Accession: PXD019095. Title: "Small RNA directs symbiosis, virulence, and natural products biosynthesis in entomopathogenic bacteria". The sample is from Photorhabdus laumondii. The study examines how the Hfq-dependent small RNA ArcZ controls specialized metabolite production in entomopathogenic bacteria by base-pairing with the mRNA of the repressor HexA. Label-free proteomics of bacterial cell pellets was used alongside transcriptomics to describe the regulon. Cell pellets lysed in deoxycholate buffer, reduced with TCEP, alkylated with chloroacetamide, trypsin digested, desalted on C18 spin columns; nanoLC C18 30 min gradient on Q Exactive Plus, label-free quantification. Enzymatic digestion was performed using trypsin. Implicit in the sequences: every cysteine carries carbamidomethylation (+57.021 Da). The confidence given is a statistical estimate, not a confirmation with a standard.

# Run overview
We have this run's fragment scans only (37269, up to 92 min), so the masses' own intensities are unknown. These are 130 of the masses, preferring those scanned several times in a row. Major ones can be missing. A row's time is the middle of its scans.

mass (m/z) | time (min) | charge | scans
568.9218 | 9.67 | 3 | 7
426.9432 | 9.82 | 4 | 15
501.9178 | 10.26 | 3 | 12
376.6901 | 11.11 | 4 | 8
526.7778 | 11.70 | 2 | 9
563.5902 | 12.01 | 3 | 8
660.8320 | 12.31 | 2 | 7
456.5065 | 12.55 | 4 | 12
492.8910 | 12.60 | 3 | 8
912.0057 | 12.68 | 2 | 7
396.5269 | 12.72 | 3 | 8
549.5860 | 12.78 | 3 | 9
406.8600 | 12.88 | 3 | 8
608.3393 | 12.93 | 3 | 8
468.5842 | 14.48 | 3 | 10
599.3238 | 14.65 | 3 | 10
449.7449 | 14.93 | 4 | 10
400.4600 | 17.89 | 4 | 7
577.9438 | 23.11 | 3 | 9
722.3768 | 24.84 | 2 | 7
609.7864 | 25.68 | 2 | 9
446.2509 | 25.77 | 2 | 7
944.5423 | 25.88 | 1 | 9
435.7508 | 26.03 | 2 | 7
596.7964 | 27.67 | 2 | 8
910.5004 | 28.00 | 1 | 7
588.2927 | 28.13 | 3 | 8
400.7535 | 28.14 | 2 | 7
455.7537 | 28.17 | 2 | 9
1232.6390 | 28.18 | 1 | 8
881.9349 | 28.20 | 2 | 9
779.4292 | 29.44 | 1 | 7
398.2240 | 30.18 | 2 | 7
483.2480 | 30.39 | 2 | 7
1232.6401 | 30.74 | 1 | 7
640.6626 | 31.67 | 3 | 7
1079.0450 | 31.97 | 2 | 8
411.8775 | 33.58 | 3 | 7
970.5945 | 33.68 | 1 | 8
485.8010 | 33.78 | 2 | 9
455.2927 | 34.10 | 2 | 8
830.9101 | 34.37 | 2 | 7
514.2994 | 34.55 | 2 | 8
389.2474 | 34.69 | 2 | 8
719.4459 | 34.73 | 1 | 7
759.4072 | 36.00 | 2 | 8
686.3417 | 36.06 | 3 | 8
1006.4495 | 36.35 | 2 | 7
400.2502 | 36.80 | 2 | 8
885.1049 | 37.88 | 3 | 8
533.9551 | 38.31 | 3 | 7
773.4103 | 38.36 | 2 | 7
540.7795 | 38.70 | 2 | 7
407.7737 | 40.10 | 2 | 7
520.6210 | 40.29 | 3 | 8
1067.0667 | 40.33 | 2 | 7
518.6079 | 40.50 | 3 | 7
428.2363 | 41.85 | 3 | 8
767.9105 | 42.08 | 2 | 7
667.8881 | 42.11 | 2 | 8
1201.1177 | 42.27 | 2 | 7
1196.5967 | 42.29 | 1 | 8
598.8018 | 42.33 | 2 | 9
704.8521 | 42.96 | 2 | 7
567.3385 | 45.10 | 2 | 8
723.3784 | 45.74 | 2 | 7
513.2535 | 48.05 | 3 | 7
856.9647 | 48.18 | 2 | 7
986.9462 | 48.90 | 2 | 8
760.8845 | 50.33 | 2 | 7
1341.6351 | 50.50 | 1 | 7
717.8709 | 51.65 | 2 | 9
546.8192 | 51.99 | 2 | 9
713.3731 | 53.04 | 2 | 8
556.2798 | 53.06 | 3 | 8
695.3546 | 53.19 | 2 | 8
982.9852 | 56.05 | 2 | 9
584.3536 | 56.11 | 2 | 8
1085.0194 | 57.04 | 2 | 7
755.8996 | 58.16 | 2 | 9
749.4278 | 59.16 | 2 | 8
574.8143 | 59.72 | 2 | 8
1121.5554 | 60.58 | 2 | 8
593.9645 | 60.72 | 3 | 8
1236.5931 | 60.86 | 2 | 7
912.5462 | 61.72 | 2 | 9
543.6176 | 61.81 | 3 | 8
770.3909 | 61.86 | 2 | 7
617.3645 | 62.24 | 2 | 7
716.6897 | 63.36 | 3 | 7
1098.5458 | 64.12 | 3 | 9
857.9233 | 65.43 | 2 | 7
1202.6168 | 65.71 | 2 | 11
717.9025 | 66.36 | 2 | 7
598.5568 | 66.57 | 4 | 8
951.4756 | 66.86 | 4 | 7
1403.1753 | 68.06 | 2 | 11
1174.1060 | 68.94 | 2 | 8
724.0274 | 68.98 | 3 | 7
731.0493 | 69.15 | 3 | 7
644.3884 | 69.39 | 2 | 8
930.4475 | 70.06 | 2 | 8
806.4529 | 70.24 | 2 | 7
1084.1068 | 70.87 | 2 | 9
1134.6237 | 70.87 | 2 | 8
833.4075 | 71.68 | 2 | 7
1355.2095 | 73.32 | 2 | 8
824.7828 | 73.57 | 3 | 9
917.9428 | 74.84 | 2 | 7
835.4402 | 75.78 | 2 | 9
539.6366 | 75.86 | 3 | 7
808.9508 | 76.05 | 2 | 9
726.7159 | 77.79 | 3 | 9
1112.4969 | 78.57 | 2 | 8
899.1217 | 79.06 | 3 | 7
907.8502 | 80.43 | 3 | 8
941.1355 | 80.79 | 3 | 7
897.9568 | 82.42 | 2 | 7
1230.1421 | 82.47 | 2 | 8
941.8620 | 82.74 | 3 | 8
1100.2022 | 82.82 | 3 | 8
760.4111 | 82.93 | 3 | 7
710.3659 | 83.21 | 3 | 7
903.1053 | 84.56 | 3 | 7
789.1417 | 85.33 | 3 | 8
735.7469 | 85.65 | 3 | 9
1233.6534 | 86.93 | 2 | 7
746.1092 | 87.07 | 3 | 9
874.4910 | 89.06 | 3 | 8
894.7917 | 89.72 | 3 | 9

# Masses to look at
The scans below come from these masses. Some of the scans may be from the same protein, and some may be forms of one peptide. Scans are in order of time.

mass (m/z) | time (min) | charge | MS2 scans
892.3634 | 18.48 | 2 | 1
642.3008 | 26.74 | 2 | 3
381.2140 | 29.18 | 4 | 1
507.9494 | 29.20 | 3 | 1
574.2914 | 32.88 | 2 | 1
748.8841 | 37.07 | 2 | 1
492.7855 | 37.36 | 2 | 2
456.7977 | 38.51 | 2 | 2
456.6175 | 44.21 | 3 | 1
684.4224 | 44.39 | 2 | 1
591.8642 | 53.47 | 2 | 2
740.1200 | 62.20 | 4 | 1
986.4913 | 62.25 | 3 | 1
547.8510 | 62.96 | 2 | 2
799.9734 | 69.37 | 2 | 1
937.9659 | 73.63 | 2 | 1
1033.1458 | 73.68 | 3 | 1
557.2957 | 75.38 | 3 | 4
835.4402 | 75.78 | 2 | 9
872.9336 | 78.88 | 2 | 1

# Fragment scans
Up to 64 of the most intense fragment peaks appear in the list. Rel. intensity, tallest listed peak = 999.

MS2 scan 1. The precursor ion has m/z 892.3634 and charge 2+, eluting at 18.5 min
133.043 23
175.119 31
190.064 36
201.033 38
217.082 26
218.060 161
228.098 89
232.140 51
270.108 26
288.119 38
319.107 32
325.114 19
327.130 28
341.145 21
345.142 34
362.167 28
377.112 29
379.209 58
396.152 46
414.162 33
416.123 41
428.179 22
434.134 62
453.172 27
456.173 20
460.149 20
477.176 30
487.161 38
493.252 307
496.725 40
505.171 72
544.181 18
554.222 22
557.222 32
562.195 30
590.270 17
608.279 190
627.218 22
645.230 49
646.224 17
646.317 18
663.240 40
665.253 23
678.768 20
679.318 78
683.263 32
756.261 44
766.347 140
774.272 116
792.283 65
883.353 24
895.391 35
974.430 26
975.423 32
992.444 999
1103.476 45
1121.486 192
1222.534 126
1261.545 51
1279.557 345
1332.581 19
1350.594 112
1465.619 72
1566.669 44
Peptide matches: unknown
Seems to contain ions of: GCTDAGTEPESANNFGR (2+), giving 175.119 y1, 218.060 b2, 232.140 y2, 319.107 b3, 379.209 y3, 434.134 b4, 493.252 y4, 505.171 b5, 562.195 b6, 663.240 b7, 792.283 b8

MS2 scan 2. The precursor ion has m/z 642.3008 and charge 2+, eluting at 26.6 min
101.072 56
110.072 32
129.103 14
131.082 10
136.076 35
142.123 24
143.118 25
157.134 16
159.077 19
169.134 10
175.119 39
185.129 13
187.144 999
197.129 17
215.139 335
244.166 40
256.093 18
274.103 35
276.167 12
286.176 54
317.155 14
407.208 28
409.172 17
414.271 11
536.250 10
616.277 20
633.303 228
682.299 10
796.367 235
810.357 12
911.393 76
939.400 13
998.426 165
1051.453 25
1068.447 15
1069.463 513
Peptide matches:
1. TIASDYPEMTR, 0.99
From: Photorhabdus luminescens subsp. laumondii TTO1 complete genome segment 8/17 (plu2160, Q7N500)
Peak labels: 187.144 a2, 1069.463 y9, 215.139 b2, 796.367 y6, 633.303 y5, 998.426 y8, 911.393 y7, 286.176 b3, 175.119 y1, 136.076 immonium Y, 274.103 internal ASD, 407.208 y3, 1051.453 y9-18, 616.277 y5-17, 159.077 internal AS, 256.093 internal ASD-18, 197.129 b2-18, 157.134 internal IA-28, 317.155 y5(2+), 185.129 internal IA, 276.167 y2, 536.250 y4, 131.082 internal AS-28

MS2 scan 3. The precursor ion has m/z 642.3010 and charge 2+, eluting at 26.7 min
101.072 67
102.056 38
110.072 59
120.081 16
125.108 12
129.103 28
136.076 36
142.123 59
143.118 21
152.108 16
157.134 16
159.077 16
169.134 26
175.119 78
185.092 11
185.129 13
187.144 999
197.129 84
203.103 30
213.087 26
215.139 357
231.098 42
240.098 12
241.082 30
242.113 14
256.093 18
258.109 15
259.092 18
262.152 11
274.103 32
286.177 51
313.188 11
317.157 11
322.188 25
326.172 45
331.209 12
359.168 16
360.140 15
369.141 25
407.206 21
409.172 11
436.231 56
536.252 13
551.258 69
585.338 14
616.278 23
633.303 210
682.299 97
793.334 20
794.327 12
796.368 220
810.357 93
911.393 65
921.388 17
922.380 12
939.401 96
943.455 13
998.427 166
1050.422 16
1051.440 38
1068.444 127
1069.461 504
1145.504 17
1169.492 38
The same precursor as scan 2 and at about the same time. Shared peaks include that scan's y3, y4, y5, y5(2+), y6, y7, y8 and y9.
Peptide matches:
1. TIASDYPEMTR, 0.99
From: Photorhabdus luminescens subsp. laumondii TTO1 complete genome segment 8/17 (plu2160, Q7N500)
Peak labels: 187.144 a2, 1069.461 y9, 215.139 b2, 796.368 y6, 633.303 y5, 998.427 y8, 197.129 b2-18, 175.119 y1, 911.393 y7, 286.177 b3, 102.056 immonium E, 136.076 immonium Y, 274.103 internal ASD, 616.278 y5-17, 407.206 y3, 256.093 internal ASD-18, 157.134 internal IA-28, 159.077 internal AS, 185.129 internal IA, 536.252 y4, 317.157 y5(2+)

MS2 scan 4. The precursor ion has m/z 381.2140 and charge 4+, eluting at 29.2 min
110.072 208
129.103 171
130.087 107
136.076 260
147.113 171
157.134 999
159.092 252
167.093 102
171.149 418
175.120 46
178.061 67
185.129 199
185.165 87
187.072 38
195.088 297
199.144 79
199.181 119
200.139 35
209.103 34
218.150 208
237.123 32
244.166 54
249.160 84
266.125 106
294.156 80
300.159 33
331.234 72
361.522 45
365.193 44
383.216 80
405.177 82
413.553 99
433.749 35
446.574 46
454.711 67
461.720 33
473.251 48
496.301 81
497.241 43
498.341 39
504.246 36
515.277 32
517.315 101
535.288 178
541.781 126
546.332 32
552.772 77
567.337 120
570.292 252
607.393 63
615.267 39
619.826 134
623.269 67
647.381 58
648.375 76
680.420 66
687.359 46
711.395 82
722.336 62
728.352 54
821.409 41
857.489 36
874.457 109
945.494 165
Peptide matches:
1. AIVVGHAYGHWIAK, 0.99
From: Photorhabdus luminescens subsp. laumondii TTO1 complete genome segment 8/17 (plu2160, Q7N500)
Peak labels: 157.134 a2, 171.149 internal VV-28, 195.088 internal GH, 136.076 immonium Y, 159.092 immonium W, 570.292 y10(2+), 110.072 immonium H, 218.150 y2, 185.129 b2, 129.103 y1-18, 147.113 y1, 945.494 y8, 619.826 y11(2+), 541.781 y9(2+), 874.457 y7, 130.087 y1-17, 266.125 internal GHA, 167.093 internal GH-28, 517.315 y4, 413.553 y11(3+), 711.395 y6, 294.156 internal VGH, 199.144 internal VV, 331.234 y3, 473.251 y8(2+), 446.574 y12(3+), 361.522 y9(3+), 365.193 internal VGHA, 200.139 y2-18, 209.103 internal HA

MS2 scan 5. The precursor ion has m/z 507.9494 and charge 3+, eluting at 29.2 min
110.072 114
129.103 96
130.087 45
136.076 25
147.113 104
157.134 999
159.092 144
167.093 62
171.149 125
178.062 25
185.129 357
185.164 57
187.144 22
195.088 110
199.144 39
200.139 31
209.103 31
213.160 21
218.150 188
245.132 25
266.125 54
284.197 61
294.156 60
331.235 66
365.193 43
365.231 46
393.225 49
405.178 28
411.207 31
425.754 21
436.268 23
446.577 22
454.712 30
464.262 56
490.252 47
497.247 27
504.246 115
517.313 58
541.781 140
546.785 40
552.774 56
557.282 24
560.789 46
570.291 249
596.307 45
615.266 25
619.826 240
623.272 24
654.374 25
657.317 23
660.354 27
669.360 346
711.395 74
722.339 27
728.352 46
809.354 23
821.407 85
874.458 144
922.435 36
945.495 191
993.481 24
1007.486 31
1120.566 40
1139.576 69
Same neutral mass as scan 4, at another charge and at about the same time. Recurring here: that scan's y4, y6, y7, y8, y9(2+), y10(2+), y11(2+) and y12(3+).
Peptide matches:
1. AIVVGHAYGHWIAK, 0.99
From: Photorhabdus luminescens subsp. laumondii TTO1 complete genome segment 8/17 (plu2160, Q7N500)
Peak labels: 157.134 a2, 185.129 b2, 669.360 y12(2+), 570.291 y10(2+), 619.826 y11(2+), 945.495 y8, 218.150 y2, 159.092 immonium W, 874.458 y7, 541.781 y9(2+), 171.149 internal VV-28, 110.072 immonium H, 195.088 internal GH, 147.113 y1, 129.103 y1-18, 711.395 y6, 1139.576 y10, 331.235 y3, 167.093 internal GH-28, 284.197 b3, 294.156 internal VGH, 517.313 y4, 185.164 internal IV-28, 266.125 internal GHA, 393.225 internal VVGH, 130.087 y1-17, 596.307 b11(2+), 365.193 internal VGHA, 199.144 internal VV, 209.103 internal HA, 200.139 y2-18, 136.076 immonium Y, 654.374 y5, 446.577 y12(3+), 213.160 internal IV

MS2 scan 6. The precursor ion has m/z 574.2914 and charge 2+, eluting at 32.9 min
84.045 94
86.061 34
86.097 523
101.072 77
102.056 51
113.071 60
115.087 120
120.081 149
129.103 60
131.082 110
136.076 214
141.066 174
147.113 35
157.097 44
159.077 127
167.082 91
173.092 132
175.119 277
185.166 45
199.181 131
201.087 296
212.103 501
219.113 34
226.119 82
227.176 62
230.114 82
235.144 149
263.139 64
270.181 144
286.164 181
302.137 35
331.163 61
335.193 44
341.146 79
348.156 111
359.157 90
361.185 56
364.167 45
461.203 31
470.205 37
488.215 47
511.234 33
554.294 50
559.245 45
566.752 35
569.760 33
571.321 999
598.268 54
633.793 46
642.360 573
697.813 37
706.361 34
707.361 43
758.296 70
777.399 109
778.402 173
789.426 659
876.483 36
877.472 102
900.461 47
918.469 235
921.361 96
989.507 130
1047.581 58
Peptide matches:
1. GTAEFAPLADR, 0.99
From: Photorhabdus luminescens subsp. laumondii TTO1 complete genome segment 8/17 (plu2160, Q7N500)
Peak labels: 571.321 y5, 789.426 y7, 642.360 y6, 86.097 immonium L/I, 212.103 b3-18, 201.087 internal AE, 175.119 y1, 918.469 y8, 286.164 y5(2+), 141.066 b2-18, 120.081 immonium F, 173.092 internal TA, 989.507 y9, 159.077 b2, 348.156 internal AEF, 131.082 a2, 84.045 immonium E-18, 359.157 b4, 230.114 b3, 341.146 b4-18, 331.163 a4, 361.185 y3, 102.056 immonium E, 554.294 y5-17, 900.461 y8-18, 488.215 b5-18, 302.137 internal TAE, 219.113 internal FA
Another precursor seems to contribute: VGLVAEEITSK (2+), giving 147.113 y1, 157.097 b2, 270.181 b3, 335.193 y3, 706.361 y6, 777.399 y7

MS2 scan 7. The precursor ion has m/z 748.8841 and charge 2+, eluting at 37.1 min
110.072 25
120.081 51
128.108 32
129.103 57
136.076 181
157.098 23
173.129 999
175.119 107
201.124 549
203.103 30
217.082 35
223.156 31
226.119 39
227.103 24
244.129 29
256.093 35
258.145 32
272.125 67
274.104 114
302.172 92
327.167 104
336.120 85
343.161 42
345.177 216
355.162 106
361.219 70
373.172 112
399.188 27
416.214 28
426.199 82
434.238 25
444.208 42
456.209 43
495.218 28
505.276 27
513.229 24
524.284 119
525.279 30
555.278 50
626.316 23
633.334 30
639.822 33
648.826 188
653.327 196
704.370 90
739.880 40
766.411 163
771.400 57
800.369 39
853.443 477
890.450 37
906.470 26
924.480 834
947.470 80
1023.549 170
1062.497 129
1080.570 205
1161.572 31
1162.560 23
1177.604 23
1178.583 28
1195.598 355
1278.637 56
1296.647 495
Peptide matches:
1. TVTN[+0.9840]GVASIEYSVR, 0.99
From: Photorhabdus luminescens subsp. laumondii TTO1 complete genome segment 8/17 (plu2160, Q7N500)
Peak labels: 173.129 a2, 924.480 y8, 201.124 b2, 1296.647 y12, 853.443 y7, 1195.598 y11, 1080.570 y10, 653.327 y5, 648.826 y12(2+), 136.076 immonium Y, 1023.549 y9, 766.411 y6, 524.284 y4, 274.104 internal TN[+0.9840]G, 373.172 internal VTN[+0.9840]G, 175.119 y1, 302.172 b3, 361.219 y3, 272.125 internal N[+0.9840]GV, 129.103 internal GV-28, 1278.637 y12-18, 555.278 b6-18, 456.209 b5-18, 343.161 internal N[+0.9840]GVA, 739.880 p-18(2+), 217.082 internal TN[+0.9840], 256.093 internal TN[+0.9840]G-18, 639.822 y12-18(2+), 258.145 internal VAS, 525.279 y4+i, 399.188 b4-18, 906.470 y8-18, 157.098 internal GV, 626.316 b7-18

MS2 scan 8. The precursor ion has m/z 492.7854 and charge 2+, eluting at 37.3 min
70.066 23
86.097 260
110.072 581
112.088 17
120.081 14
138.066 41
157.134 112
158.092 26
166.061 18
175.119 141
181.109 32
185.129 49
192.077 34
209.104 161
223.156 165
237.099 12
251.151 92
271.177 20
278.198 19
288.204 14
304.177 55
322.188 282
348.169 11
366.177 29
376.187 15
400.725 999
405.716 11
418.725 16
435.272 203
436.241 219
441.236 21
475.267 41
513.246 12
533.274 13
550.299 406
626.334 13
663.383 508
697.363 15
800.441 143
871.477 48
Peptide matches:
1. LAHIDFLR, 0.99
From: Large ribosomal subunit protein bL25 (rplY, Q7N352)
Peak labels: 400.725 y6(2+), 110.072 immonium H, 663.383 y5, 550.299 b5, 322.188 b3, 86.097 immonium L/I, 436.241 y7(2+), 435.272 b4, 223.156 internal HI-28, 209.104 internal AH, 800.441 y6, 175.119 y1, 157.134 a2, 251.151 internal HI, 304.177 b3-18, 185.129 b2, 871.477 y7, 181.109 internal AH-28, 366.177 internal HID, 158.092 y1-17, 271.177 y2-17, 112.088 immonium R-17, 697.363 b6, 376.187 internal IDF, 120.081 immonium F, 288.204 y2, 533.274 y4-17, 513.246 internal HIDF

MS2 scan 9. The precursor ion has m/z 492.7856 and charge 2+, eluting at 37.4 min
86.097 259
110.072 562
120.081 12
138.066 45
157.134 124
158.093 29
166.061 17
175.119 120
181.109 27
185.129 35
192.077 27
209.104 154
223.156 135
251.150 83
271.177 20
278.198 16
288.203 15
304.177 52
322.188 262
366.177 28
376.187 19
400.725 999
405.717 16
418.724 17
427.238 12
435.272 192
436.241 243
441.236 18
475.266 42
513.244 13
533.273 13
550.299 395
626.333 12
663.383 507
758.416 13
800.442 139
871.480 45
The same precursor as scan 8 and at about the same time. Shared peaks include that scan's b5, y1, y2, y5, y6, y6(2+), y7 and y7(2+).
Peptide matches:
1. LAHIDFLR, 0.99
From: Large ribosomal subunit protein bL25 (rplY, Q7N352)
Peak labels: 400.725 y6(2+), 110.072 immonium H, 663.383 y5, 550.299 b5, 322.188 b3, 86.097 immonium L/I, 436.241 y7(2+), 435.272 b4, 209.104 internal AH, 800.442 y6, 223.156 internal HI-28, 157.134 a2, 175.119 y1, 251.150 internal HI, 304.177 b3-18, 871.480 y7, 185.129 b2, 158.093 y1-17, 366.177 internal HID, 181.109 internal AH-28, 271.177 y2-17, 376.187 internal IDF, 288.203 y2, 513.244 internal HIDF, 533.273 y4-17, 427.238 y7-18(2+), 120.081 immonium F

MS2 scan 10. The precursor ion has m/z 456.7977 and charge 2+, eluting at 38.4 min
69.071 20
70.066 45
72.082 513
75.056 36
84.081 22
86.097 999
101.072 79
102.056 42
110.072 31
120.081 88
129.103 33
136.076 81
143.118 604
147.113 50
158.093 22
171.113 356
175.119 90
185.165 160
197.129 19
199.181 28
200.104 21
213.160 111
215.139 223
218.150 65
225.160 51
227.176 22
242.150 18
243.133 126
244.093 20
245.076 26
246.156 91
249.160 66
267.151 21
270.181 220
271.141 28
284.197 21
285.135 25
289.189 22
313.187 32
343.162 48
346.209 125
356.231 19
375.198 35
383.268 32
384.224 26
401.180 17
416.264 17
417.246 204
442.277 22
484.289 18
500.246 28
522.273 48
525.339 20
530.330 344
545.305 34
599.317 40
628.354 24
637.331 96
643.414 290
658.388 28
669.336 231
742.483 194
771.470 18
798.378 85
Peptide matches:
1. GIVLLAGAAK, 0.99
From: Photorhabdus luminescens subsp. laumondii TTO1 complete genome segment 8/17 (plu2160, Q7N500)
Peak labels: 86.097 immonium L/I, 143.118 a2, 72.082 immonium V, 171.113 b2, 530.330 y6, 643.414 y7, 270.181 b3, 417.246 y5, 742.483 y8, 185.165 internal IV-28, 346.209 y4, 213.160 internal IV, 218.150 y2, 147.113 y1, 129.103 y1-18, 383.268 b4, 313.187 internal LAGA, 199.181 internal LL-28, 271.141 internal AGAA, 289.189 y3, 84.081 immonium K-17, 227.176 internal LL, 200.104 internal AGA, 242.150 internal LAG

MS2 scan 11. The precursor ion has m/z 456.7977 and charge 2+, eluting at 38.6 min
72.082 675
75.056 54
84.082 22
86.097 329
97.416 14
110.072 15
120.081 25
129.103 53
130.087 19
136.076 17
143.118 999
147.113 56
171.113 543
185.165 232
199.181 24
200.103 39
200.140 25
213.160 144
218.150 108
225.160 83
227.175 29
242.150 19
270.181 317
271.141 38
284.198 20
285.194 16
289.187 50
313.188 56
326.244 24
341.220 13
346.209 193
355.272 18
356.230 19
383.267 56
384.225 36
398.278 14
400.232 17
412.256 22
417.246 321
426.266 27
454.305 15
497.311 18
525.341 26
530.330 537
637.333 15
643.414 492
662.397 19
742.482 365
The same precursor as scan 10 and at about the same time. The peaks in common include that scan's y1, y2, y3, y4, y5, y6, y7 and y8.
Peptide matches:
1. GIVLLAGAAK, 0.99
From: Photorhabdus luminescens subsp. laumondii TTO1 complete genome segment 8/17 (plu2160, Q7N500)
Peak labels: 143.118 a2, 72.082 immonium V, 171.113 b2, 530.330 y6, 643.414 y7, 742.482 y8, 86.097 immonium L/I, 417.246 y5, 270.181 b3, 185.165 internal IV-28, 346.209 y4, 213.160 internal IV, 218.150 y2, 383.267 b4, 313.188 internal LAGA, 147.113 y1, 129.103 y1-18, 289.187 y3, 200.103 internal AGA, 271.141 internal AGAA, 227.175 internal LL, 200.140 y2-18, 199.181 internal LL-28, 326.244 internal IVL, 84.082 immonium K-17, 242.150 internal LAG, 130.087 y1-17, 355.272 a4

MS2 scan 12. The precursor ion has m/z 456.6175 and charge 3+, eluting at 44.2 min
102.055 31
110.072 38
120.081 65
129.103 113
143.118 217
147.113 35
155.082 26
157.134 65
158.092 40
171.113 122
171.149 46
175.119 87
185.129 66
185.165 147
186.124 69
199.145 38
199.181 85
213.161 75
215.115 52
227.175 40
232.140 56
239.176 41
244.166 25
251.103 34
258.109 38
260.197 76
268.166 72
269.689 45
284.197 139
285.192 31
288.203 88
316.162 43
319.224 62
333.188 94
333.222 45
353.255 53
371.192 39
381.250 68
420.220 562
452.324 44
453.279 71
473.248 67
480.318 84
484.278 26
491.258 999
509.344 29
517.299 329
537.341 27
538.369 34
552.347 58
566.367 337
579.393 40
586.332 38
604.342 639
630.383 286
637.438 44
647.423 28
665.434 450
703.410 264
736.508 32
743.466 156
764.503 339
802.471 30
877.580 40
Peptide matches:
1. GKGPLLVVIASTGR, 0.99
From: Photorhabdus luminescens subsp. laumondii TTO1 complete genome segment 8/17 (plu2160, Q7N500)
Peak labels: 491.258 y5, 604.342 y6, 420.220 y4, 665.434 b7, 764.503 b8, 566.367 b6, 703.410 y7, 185.165 internal LV-28, 333.188 y3, 175.119 y1, 199.181 internal LL-28, 213.161 internal LV, 268.166 internal GPL, 453.279 b5, 186.124 b2, 381.250 internal GPLL, 473.248 y5-18, 185.129 internal IA, 157.134 internal IA-28, 232.140 y2, 215.115 y2-17, 171.149 internal VV-28, 333.222 b7(2+), 637.438 a7, 316.162 y3-17, 158.092 y1-17, 877.580 b9, 227.175 internal LL, 586.332 y6-18, 199.145 internal VV, 538.369 a6, 736.508 a8, 802.471 y8, 647.423 b7-18, 155.082 internal GP
Another precursor seems to contribute: GLLIGAELK (2+), giving 147.113 y1, 171.113 b2, 260.197 y2, 284.197 b3, 517.299 y5, 630.383 y6, 743.466 y7

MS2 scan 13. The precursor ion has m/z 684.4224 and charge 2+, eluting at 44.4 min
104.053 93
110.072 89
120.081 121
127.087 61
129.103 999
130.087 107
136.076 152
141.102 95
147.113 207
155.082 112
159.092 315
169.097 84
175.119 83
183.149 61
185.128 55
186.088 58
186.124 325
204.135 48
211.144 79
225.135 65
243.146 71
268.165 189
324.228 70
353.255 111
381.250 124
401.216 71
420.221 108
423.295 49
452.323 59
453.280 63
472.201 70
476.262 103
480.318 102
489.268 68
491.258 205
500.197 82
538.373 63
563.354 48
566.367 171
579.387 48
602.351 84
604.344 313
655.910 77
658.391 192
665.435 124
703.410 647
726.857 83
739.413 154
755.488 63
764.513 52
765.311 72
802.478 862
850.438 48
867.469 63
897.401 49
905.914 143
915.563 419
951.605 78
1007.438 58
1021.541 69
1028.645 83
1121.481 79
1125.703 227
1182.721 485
Same neutral mass as scan 12, in a different charge state and at about the same time. Shared peaks include that scan's b6, b7, y1, y4, y5, y6, y7 and y8.
Peptide matches:
1. GKGPLLVVIASTGR, 0.99
From: Photorhabdus luminescens subsp. laumondii TTO1 complete genome segment 8/17 (plu2160, Q7N500)
Peak labels: 802.478 y8, 703.410 y7, 1182.721 y12, 915.563 y9, 186.124 b2, 604.344 y6, 1125.703 y11, 491.258 y5, 268.165 internal GPL, 566.367 b6, 665.435 b7, 381.250 internal GPLL, 155.082 internal GP, 420.221 y4, 169.097 b2-17, 1028.645 y10, 175.119 y1, 211.144 internal PL, 655.910 y13(2+), 243.146 b3, 324.228 internal PLL, 225.135 b3-18, 538.373 a6, 453.280 b5, 183.149 internal PL-28, 127.087 internal GP-28, 185.128 internal IA, 423.295 internal PLLV, 563.354 y11(2+)

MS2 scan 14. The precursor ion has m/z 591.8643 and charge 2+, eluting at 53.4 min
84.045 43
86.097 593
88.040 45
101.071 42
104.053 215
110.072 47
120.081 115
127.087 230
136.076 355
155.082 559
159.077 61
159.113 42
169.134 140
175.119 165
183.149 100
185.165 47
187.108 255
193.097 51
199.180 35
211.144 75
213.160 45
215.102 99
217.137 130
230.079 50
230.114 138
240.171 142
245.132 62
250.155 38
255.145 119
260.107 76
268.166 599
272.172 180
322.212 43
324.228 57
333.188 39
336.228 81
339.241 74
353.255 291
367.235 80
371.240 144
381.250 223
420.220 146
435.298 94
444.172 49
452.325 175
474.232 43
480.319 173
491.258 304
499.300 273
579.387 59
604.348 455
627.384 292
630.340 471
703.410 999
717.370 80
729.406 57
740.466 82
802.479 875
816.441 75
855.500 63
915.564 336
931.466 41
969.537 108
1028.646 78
Relative to scan 13, the neutral mass is about 185.12 Da lighter. Recurring here: scan 13's y1, y4, y5, y6, y7, y8, y9 and y10. Moved by the same mass: that scan's b5 to 268.166 (b3 here), b6 to 381.250 (b4 here), b7 to 480.319 (b5 here).
Peptide matches:
1. GPLLVVIASTGR, 0.99
From: Photorhabdus luminescens subsp. laumondii TTO1 complete genome segment 8/17 (plu2160, Q7N500)
Peak labels: 703.410 y7, 802.479 y8, 268.166 b3, 86.097 immonium L/I, 155.082 b2, 604.348 y6, 915.564 y9, 491.258 y5, 353.255 a4, 127.087 a2, 381.250 b4, 452.325 a5, 480.319 b5, 175.119 y1, 420.220 y4, 240.171 a3, 183.149 internal PL-28, 1028.646 y10, 211.144 internal PL, 159.077 internal AS, 579.387 b6, 324.228 internal PLL, 185.165 internal LV-28, 213.160 internal LV, 474.232 y5-17, 333.188 y3, 250.155 b3-18
Another precursor seems to contribute: DVNDLPELLR (2+), giving 215.102 b2, 444.172 b4, 627.384 y5, 740.466 y6, 855.500 y7, 969.537 y8

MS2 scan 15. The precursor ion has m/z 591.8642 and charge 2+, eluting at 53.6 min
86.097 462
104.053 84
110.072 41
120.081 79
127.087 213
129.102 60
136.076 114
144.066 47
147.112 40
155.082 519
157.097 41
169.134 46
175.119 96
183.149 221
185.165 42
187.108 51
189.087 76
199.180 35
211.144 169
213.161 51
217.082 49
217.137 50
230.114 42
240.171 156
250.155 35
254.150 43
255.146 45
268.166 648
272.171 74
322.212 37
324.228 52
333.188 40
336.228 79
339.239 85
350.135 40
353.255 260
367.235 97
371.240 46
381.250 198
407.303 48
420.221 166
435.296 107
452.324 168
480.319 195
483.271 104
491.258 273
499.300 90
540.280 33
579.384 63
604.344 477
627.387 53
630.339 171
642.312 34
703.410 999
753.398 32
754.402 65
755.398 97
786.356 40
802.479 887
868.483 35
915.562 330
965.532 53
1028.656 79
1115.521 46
Same precursor as scan 14 and at about the same time. Shared peaks include that scan's y3, y4, y5, y6, y7, y8, y9 and y10.
Peptide matches:
1. GPLLVVIASTGR, 0.99
From: Photorhabdus luminescens subsp. laumondii TTO1 complete genome segment 8/17 (plu2160, Q7N500)
Peak labels: 703.410 y7, 802.479 y8, 268.166 b3, 155.082 b2, 604.344 y6, 86.097 immonium L/I, 915.562 y9, 491.258 y5, 353.255 a4, 183.149 internal PL-28, 127.087 a2, 381.250 b4, 480.319 b5, 211.144 internal PL, 452.324 a5, 420.221 y4, 240.171 a3, 175.119 y1, 1028.656 y10, 189.087 internal ST, 579.384 b6, 324.228 internal PLL, 213.161 internal LV, 185.165 internal LV-28, 333.188 y3, 250.155 b3-18

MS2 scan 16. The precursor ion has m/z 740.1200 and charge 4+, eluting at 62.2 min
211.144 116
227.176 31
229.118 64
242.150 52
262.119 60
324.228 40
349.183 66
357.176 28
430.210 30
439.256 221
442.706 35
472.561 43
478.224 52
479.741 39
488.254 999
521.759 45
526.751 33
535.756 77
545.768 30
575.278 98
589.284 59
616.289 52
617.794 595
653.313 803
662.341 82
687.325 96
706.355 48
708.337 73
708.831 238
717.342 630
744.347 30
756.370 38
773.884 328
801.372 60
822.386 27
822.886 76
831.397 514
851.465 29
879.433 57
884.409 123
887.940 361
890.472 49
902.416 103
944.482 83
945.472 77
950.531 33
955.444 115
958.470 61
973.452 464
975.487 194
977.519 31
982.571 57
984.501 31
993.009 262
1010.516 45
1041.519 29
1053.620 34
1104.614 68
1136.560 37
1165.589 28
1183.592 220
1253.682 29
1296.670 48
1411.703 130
Peptide matches:
1. KDWWAGGTAPILDLQAGSDPFRPESSR, 0.99
From: Photorhabdus luminescens subsp. laumondii TTO1 complete genome segment 8/17 (plu2160, Q7N500)
Peak labels: 488.254 y8(2+), 653.313 y12(2+), 717.342 y13(2+), 617.794 y11(2+), 831.397 y15(2+), 973.452 b9, 887.940 y16(2+), 773.884 y14(2+), 993.009 y18(2+), 708.831 y13-17(2+), 439.256 internal PILD, 1183.592 b11, 1411.703 b13, 884.409 b8-18, 211.144 internal PI, 955.444 b9-18, 902.416 b8, 575.278 y5, 687.325 b5, 944.482 y17(2+), 662.341 y18(3+), 535.756 b10(2+), 822.886 y15-17(2+), 708.337 y13-18(2+), 349.183 y3, 229.118 internal LD, 958.470 y8-17, 801.372 b7, 589.284 y10(2+), 879.433 y16-17(2+), 478.224 y4, 616.289 b4, 242.150 internal LQ, 1296.670 b12, 706.355 b13(2+), 324.228 internal PIL, 479.741 y8-17(2+), 442.706 b8-18(2+), 526.751 b10-18(2+), 227.176 internal IL, 984.501 y18-17(2+), 430.210 b3, 545.768 y9(2+), 744.347 b6, 1165.589 b11-18, 357.176 internal DLQ, 822.386 y15-18(2+)

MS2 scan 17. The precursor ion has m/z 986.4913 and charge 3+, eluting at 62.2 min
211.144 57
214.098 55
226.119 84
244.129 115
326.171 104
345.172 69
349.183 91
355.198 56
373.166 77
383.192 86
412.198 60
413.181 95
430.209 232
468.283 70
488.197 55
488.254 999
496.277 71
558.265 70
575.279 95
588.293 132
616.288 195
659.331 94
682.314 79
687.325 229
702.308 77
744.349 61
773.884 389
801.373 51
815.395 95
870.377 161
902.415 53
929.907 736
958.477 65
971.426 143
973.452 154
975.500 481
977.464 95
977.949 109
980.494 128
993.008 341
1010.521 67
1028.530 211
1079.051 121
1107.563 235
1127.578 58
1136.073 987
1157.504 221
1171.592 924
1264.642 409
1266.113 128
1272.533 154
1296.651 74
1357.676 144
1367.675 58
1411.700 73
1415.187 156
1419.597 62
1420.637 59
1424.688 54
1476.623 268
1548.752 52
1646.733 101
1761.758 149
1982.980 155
The same neutral mass as scan 16, in a different charge state and at about the same time. Shared peaks include that scan's b8, b9, b13, y3, y5, y8(2+), y14(2+) and y18(2+).
Peptide matches:
1. KDWWAGGTAPILDLQAGSDPFRPESSR, 0.99
From: Photorhabdus luminescens subsp. laumondii TTO1 complete genome segment 8/17 (plu2160, Q7N500)
Peak labels: 488.254 y8(2+), 1136.073 y22(2+), 1171.592 y23(2+), 975.500 y8, 1264.642 y24(2+), 773.884 y14(2+), 993.008 y18(2+), 1107.563 y21(2+), 430.209 b3, 687.325 b5, 1028.530 y19(2+), 616.288 b4, 1415.187 y26(2+), 973.452 b9, 1357.676 y25(2+), 588.293 a4, 980.494 p-18(3+), 1079.051 y20(2+), 244.129 b2, 413.181 b3-17, 575.279 y5, 659.331 a5, 349.183 y3, 226.119 b2-18, 373.166 internal WW, 1411.700 b13, 345.172 internal WW-28, 958.477 y8-17, 744.349 b6, 412.198 b3-18, 488.197 internal DWW, 902.415 b8, 801.373 b7
Another precursor seems to contribute: LPNGIGFDWTGMSYQER (2+), giving 211.144 b2, 682.314 y5, 870.377 y7, 971.426 y8, 1157.504 y9, 1272.533 y10, 1419.597 y11, 1476.623 y12, 1646.733 y14

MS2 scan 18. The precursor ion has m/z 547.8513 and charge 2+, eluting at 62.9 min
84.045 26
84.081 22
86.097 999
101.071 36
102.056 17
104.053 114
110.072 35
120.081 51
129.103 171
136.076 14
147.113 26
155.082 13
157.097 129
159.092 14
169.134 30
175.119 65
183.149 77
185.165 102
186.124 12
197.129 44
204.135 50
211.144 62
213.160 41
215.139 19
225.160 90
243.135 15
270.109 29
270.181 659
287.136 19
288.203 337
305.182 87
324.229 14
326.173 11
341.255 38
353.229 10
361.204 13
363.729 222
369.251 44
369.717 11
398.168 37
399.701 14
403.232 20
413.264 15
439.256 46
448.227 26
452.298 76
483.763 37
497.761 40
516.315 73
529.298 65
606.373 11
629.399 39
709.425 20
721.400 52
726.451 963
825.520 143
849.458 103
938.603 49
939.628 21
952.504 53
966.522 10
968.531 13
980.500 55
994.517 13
Peptide matches:
1. GVIVPIIDLR, 0.99
From: Chemotaxis protein CheW (cheW, A0A6L9JPU5)
Peak labels: 86.097 immonium L/I, 726.451 y6, 270.181 b3, 288.203 y2, 363.729 y6(2+), 129.103 a2, 825.520 y7, 157.097 b2, 185.165 internal VI-28, 183.149 internal PI-28, 516.315 y4, 175.119 y1, 211.144 internal PI, 938.603 y8, 439.256 internal PIID, 197.129 internal VP, 369.251 b4, 213.160 internal VI, 629.399 y5, 341.255 a4, 169.134 internal VP-28, 403.232 y3, 709.425 y6-17, 413.264 y7(2+), 324.229 internal PII

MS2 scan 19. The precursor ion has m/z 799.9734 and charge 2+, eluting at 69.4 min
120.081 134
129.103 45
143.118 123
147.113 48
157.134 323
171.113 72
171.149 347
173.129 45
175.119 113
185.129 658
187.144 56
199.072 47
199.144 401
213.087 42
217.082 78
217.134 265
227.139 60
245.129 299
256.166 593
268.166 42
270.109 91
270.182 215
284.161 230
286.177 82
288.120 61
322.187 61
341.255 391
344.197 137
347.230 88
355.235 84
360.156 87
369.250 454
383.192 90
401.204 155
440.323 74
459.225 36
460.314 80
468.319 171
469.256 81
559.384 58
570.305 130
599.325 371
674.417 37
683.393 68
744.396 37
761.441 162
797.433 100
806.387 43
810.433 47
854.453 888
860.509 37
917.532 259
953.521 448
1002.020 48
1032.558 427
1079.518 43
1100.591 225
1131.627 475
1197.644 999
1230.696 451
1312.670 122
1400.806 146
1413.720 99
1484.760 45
Peptide matches:
1. VVGIVVDGVSDVLSLK, 0.99
From: Chemotaxis protein CheW (cheW, A0A6L9JPU5)
Peak labels: 256.166 b3, 1131.627 y11, 369.250 b4, 1230.696 y12, 1032.558 y10, 199.144 b2, 341.255 a4, 171.149 a2, 917.532 y9, 270.182 internal VGI, 468.319 b5, 761.441 y7, 1400.806 y14, 347.230 y3, 460.314 y4, 440.323 a5, 559.384 y5, 147.113 y1, 129.103 y1-18, 860.509 y8
Another precursor seems to contribute: IATDPFVGNLTFFR (2+), giving 175.119 y1, 185.129 b2, 286.177 b3, 322.187 y2, 401.204 b4, 469.256 y3, 570.305 y4, 683.393 y5, 744.396 b7, 797.433 y6, 854.453 y7, 953.521 y8, 1100.591 y9, 1197.644 y10, 1312.670 y11, 1413.720 y12, 1484.760 y13

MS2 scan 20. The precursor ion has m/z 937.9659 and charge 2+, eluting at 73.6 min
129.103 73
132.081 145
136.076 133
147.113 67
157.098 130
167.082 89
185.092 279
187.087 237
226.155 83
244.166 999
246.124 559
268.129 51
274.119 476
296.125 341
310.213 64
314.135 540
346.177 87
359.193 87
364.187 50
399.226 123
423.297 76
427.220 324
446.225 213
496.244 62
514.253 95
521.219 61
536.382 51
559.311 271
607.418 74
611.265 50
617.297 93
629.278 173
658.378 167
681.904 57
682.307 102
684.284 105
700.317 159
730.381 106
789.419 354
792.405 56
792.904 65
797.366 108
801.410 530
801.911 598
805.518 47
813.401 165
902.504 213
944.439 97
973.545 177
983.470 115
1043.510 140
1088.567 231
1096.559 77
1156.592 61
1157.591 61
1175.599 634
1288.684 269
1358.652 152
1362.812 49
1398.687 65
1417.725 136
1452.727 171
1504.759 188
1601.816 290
Peptide matches:
1. SWPSELSDAIMVISDPK, 0.99
From: Photorhabdus luminescens subsp. laumondii TTO1 complete genome segment 8/17 (plu2160, Q7N500)
Peak labels: 244.166 y2, 1175.599 y11, 801.911 y15(2+)+i, 246.124 a2, 314.135 internal PSE, 801.410 y15(2+), 274.119 b2, 789.419 y7, 296.125 internal PSE-18, 427.220 internal PSEL, 1601.816 y15, 185.092 internal PS, 559.311 y5, 1288.684 y12, 1088.567 y10, 902.504 y8, 446.225 y4, 1504.759 y14, 973.545 y9, 629.278 internal PSELSD, 658.378 y6, 1417.725 y13, 157.098 internal PS-28, 514.253 internal PSELS, 167.082 internal PS-18, 359.193 y3, 226.155 y2-18, 129.103 y1-18, 147.113 y1, 792.904 y15-18(2+)+i, 1157.591 y11-18, 792.405 y15-18(2+)
Another precursor seems to contribute: LPVLIAPTIASTNAPTSALSVIYSDDGK (3+), giving 310.213 b3, 423.297 b4, 521.219 y5, 536.382 b5, 607.418 b6, 684.284 y6, 797.366 y7, 805.518 b8, 983.470 y9, 1096.559 y10, 1362.812 b14, 1452.727 y14

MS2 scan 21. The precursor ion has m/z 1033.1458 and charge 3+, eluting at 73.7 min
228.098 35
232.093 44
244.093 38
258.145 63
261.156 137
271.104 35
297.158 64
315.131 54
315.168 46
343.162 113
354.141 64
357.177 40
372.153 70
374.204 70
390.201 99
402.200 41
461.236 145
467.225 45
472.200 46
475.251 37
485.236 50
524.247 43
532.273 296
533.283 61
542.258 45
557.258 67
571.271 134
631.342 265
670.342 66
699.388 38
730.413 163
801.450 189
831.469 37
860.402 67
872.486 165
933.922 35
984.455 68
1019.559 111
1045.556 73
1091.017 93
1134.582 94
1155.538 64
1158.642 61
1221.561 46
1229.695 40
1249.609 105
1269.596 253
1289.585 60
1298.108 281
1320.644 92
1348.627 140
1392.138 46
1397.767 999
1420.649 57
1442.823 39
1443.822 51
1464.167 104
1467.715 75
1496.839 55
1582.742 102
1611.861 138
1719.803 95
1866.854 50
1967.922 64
Peptide matches:
1. GISGSTGPMENVTFHDFADDFAAVVAAEGGK, 0.99
From: Photorhabdus luminescens subsp. laumondii TTO1 complete genome segment 8/17 (plu2160, Q7N500)
Peak labels: 532.273 y6, 1298.108 y25(2+), 631.342 y7, 1269.596 y24(2+), 801.450 y9, 872.486 y10, 730.413 y8, 461.236 y5, 1348.627 y26(2+), 261.156 y3, 1019.559 y11, 1249.609 y13, 1464.167 y29(2+), 1582.742 y16, 390.201 y4, 1719.803 y17, 1134.582 y12, 1091.017 y21(2+), 1320.644 y14, 1467.715 y15, 374.204 a5, 984.455 y19(2+), 860.402 y17(2+), 1967.922 y19, 297.158 b4-18, 1155.538 y22(2+), 258.145 b3, 533.283 y6+i, 1289.585 y25-17(2+), 1420.649 y28(2+), 315.131 internal AEGG, 1866.854 y18, 485.236 b6-18, 1392.138 y27(2+), 315.168 b4, 542.258 b7-18, 232.093 internal SGS, 402.200 b5, 244.093 internal EN
Another precursor seems to contribute: VNEIDVPAAIVDSEIDVLR (2+), giving 343.162 b3, 571.271 b5, 670.342 b6, 831.469 y7, 1045.556 y9, 1158.642 y10, 1397.767 y13, 1496.839 y14, 1611.861 y15

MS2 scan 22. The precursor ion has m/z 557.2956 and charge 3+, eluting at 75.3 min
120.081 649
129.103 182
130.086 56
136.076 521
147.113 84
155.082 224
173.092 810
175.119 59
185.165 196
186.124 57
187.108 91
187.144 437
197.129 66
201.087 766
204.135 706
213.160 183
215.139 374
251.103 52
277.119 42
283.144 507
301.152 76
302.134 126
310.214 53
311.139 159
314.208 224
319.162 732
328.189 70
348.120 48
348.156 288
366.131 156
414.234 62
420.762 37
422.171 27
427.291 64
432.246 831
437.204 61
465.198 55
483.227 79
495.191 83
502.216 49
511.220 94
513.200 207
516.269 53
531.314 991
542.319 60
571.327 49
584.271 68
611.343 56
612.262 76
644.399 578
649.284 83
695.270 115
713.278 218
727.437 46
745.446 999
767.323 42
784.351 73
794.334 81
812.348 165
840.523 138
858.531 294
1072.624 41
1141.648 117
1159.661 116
Peptide matches:
1. AEFYSDVLTLVIDGK, 0.99
From: Large ribosomal subunit protein bL25 (rplY, Q7N352)
Peak labels: 745.446 y7, 531.314 y5, 432.246 y4, 173.092 a2, 201.087 b2, 319.162 y3, 204.135 y2, 120.081 immonium F, 644.399 y6, 136.076 immonium Y, 283.144 internal FY-28, 187.144 internal LT-28, 215.139 internal LT, 858.531 y8, 348.156 b3, 314.208 internal VLT, 713.278 b6, 513.200 internal FYSD, 185.165 internal VL-28, 213.160 internal VL, 129.103 y1-18, 812.348 b7, 311.139 internal FY, 366.131 internal YSD, 840.523 y8-18, 302.134 y3-17, 1141.648 y11-18, 1159.661 y11, 695.270 b6-18, 511.220 b4, 187.108 y2-17, 147.113 y1, 794.334 b7-18, 483.227 a4, 301.152 y3-18, 784.351 a7, 328.189 internal DVL, 197.129 internal LT-18, 427.291 internal VLTL, 414.234 y4-18, 186.124 y2-18, 130.086 y1-17, 465.198 internal YSDV, 251.103 internal YS, 571.327 y11-18(2+), 348.120 internal YSD-18, 727.437 y7-18, 277.119 internal EF, 1072.624 y10, 420.762 y8-18(2+)

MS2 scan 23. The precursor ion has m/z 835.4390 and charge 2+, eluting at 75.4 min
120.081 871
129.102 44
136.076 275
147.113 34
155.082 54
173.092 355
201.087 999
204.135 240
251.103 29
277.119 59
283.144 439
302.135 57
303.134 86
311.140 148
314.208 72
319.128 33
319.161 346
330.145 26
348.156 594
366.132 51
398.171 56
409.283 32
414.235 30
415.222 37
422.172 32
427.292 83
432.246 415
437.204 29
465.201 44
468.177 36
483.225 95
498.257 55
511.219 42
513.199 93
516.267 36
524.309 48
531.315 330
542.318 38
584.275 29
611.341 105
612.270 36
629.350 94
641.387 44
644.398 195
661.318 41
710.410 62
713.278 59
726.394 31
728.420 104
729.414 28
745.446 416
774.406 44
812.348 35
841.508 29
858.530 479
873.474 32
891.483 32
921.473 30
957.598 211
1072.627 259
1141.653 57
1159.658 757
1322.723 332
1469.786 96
The same neutral mass as scan 22, at another charge and at about the same time. Recurring here: that scan's y3, y4, y5, y6, y7, y8, y10 and y11.
Peptide matches:
1. AEFYSDVLTLVIDGK, 0.99
From: Large ribosomal subunit protein bL25 (rplY, Q7N352)
Peak labels: 201.087 b2, 120.081 immonium F, 1159.658 y11, 348.156 b3, 858.530 y8, 283.144 internal FY-28, 745.446 y7, 432.246 y4, 173.092 a2, 319.161 y3, 1322.723 y12, 531.315 y5, 136.076 immonium Y, 1072.627 y10, 204.135 y2, 957.598 y9, 644.398 y6, 311.140 internal FY, 728.420 y7-17, 1469.786 y13, 483.225 a4, 513.199 internal FYSD, 427.292 internal VLTL, 314.208 internal VLT, 277.119 internal EF, 713.278 b6, 302.135 y3-17, 1141.653 y11-18, 398.171 internal FYS, 366.132 internal YSD, 129.102 y1-18, 465.201 internal YSDV, 511.219 b4, 415.222 y4-17, 812.348 b7, 147.113 y1, 726.394 y13-18(2+), 414.235 y4-18, 841.508 y8-17, 251.103 internal YS, 729.414 y7-17+i, 330.145 b3-18

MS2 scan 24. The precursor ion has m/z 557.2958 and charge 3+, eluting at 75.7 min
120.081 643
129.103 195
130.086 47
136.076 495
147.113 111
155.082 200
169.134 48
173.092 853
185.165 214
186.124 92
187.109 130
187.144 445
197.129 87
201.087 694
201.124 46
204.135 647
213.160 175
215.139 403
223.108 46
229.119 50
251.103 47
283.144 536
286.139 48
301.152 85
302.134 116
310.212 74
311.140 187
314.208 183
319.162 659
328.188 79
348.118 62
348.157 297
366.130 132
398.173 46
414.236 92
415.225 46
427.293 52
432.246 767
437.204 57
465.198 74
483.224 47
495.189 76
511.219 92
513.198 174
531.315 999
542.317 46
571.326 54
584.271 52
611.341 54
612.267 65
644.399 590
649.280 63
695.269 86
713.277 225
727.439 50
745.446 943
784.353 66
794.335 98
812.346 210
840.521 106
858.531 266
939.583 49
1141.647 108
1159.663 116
Same precursor as scan 22 and at about the same time. Recurring here: that scan's y2, y3, y4, y5, y6, y7, y8 and y11.
Peptide matches:
1. AEFYSDVLTLVIDGK, 0.99
From: Large ribosomal subunit protein bL25 (rplY, Q7N352)
Peak labels: 531.315 y5, 745.446 y7, 173.092 a2, 432.246 y4, 201.087 b2, 319.162 y3, 204.135 y2, 120.081 immonium F, 644.399 y6, 283.144 internal FY-28, 136.076 immonium Y, 187.144 internal LT-28, 215.139 internal LT, 348.157 b3, 858.531 y8, 713.277 b6, 185.165 internal VL-28, 812.346 b7, 129.103 y1-18, 311.140 internal FY, 314.208 internal VLT, 213.160 internal VL, 513.198 internal FYSD, 366.130 internal YSD, 187.109 y2-17, 302.134 y3-17, 1159.663 y11, 147.113 y1, 1141.647 y11-18, 840.521 y8-18, 794.335 b7-18, 414.236 y4-18, 186.124 y2-18, 511.219 b4, 197.129 internal LT-18, 695.269 b6-18, 301.152 y3-18, 328.188 internal DVL, 465.198 internal YSDV, 784.353 a7, 348.118 internal YSD-18, 571.326 y11-18(2+), 427.293 internal VLTL, 727.439 y7-18, 229.119 internal ID, 939.583 y9-18, 286.139 internal IDG, 483.224 a4, 251.103 internal YS, 130.086 y1-17, 415.225 internal SDVL, 201.124 internal ID-28, 398.173 internal FYS, 223.108 internal YS-28

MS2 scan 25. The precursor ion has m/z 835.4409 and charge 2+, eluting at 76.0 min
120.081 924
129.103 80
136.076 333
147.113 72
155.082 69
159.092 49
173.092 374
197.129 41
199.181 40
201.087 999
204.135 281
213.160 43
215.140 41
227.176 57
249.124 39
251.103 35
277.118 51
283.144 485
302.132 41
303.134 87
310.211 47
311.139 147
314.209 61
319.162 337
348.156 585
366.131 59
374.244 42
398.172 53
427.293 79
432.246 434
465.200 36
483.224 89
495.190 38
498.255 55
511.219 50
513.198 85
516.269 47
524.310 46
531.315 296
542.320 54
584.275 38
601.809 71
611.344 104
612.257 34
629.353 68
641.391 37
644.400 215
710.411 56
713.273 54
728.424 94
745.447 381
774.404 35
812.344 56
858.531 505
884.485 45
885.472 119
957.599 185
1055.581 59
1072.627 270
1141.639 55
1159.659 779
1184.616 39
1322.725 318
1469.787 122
The same neutral mass as scan 24, in a different charge state and at about the same time. Recurring here: scan 24's y2, y3, y4, y5, y6, y7, y8 and y11.
Peptide matches:
1. AEFYSDVLTLVIDGK, 0.99
From: Large ribosomal subunit protein bL25 (rplY, Q7N352)
Peak labels: 201.087 b2, 120.081 immonium F, 1159.659 y11, 348.156 b3, 858.531 y8, 283.144 internal FY-28, 432.246 y4, 745.447 y7, 173.092 a2, 319.162 y3, 136.076 immonium Y, 1322.725 y12, 531.315 y5, 204.135 y2, 1072.627 y10, 644.400 y6, 957.599 y9, 311.139 internal FY, 1469.787 y13, 728.424 y7-17, 483.224 a4, 513.198 internal FYSD, 129.103 y1-18, 427.293 internal VLTL, 147.113 y1, 314.209 internal VLT, 366.131 internal YSD, 812.344 b7, 1141.639 y11-18, 713.273 b6, 398.172 internal FYS, 277.118 internal EF, 511.219 b4, 213.160 internal VL, 302.132 y3-17, 215.140 internal LT, 197.129 internal LT-18, 249.124 internal EF-28, 465.200 internal YSDV, 251.103 internal YS

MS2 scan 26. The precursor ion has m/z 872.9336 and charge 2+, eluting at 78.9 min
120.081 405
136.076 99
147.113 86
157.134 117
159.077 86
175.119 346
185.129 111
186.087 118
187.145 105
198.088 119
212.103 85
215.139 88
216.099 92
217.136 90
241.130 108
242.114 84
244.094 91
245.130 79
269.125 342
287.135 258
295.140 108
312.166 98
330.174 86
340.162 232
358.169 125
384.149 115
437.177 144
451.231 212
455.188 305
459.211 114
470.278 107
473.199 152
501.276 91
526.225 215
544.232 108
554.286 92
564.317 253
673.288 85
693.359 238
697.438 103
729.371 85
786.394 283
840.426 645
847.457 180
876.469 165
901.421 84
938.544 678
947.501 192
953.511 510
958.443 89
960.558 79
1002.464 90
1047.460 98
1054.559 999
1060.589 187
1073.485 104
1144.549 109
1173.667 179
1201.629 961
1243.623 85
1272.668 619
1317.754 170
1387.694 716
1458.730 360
Peptide matches: unknown

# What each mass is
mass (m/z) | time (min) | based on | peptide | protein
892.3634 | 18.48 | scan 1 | unknown | -
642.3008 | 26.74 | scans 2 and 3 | TIASDYPEMTR | Photorhabdus luminescens subsp. laumondii TTO1 complete genome segment 8/17 (Q7N500)
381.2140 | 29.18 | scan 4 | AIVVGHAYGHWIAK | Photorhabdus luminescens subsp. laumondii TTO1 complete genome segment 8/17 (Q7N500)
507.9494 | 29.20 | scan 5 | AIVVGHAYGHWIAK | Photorhabdus luminescens subsp. laumondii TTO1 complete genome segment 8/17 (Q7N500)
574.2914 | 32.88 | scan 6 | GTAEFAPLADR | Photorhabdus luminescens subsp. laumondii TTO1 complete genome segment 8/17 (Q7N500)
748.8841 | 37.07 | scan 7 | TVTN[+0.9840]GVASIEYSVR | Photorhabdus luminescens subsp. laumondii TTO1 complete genome segment 8/17 (Q7N500)
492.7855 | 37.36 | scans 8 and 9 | LAHIDFLR | rplY
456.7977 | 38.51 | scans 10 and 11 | GIVLLAGAAK | Photorhabdus luminescens subsp. laumondii TTO1 complete genome segment 8/17 (Q7N500)
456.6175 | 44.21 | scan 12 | GKGPLLVVIASTGR | Photorhabdus luminescens subsp. laumondii TTO1 complete genome segment 8/17 (Q7N500)
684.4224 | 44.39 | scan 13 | GKGPLLVVIASTGR | Photorhabdus luminescens subsp. laumondii TTO1 complete genome segment 8/17 (Q7N500)
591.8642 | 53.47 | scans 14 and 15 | GPLLVVIASTGR | Photorhabdus luminescens subsp. laumondii TTO1 complete genome segment 8/17 (Q7N500)
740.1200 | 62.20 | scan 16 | KDWWAGGTAPILDLQAGSDPFRPESSR | Photorhabdus luminescens subsp. laumondii TTO1 complete genome segment 8/17 (Q7N500)
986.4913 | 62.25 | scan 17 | KDWWAGGTAPILDLQAGSDPFRPESSR | Photorhabdus luminescens subsp. laumondii TTO1 complete genome segment 8/17 (Q7N500)
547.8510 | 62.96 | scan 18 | GVIVPIIDLR | cheW
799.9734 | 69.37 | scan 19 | VVGIVVDGVSDVLSLK | cheW
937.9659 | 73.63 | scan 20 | SWPSELSDAIMVISDPK | Photorhabdus luminescens subsp. laumondii TTO1 complete genome segment 8/17 (Q7N500)
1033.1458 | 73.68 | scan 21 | GISGSTGPMENVTFHDFADDFAAVVAAEGGK | Photorhabdus luminescens subsp. laumondii TTO1 complete genome segment 8/17 (Q7N500)
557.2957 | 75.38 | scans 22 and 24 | AEFYSDVLTLVIDGK | rplY
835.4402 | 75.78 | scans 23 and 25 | AEFYSDVLTLVIDGK | rplY
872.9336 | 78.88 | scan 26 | unknown | -

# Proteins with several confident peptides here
- Scans 2, 3, 4, 5, 6, 7, 10, 11, 12, 13, 14, 15, 16, 17, 20 and 21: 10 peptides of Photorhabdus luminescens subsp. laumondii TTO1 complete genome segment 8/17 (plu2160, Q7N500). These scans cover residues 30-68, 83-165 and 211-237 of its 278 residues.
- Scans 8, 9, 22, 23, 24 and 25: 2 peptides of Large ribosomal subunit protein bL25 (rplY, Q7N352). These scans cover residues 54-68 and 86-93 of its 94 residues.
- Scans 18 and 19: 2 peptides of Chemotaxis protein CheW (cheW, A0A6L9JPU5). These scans cover residues 63-72 and 97-112 of its 165 residues.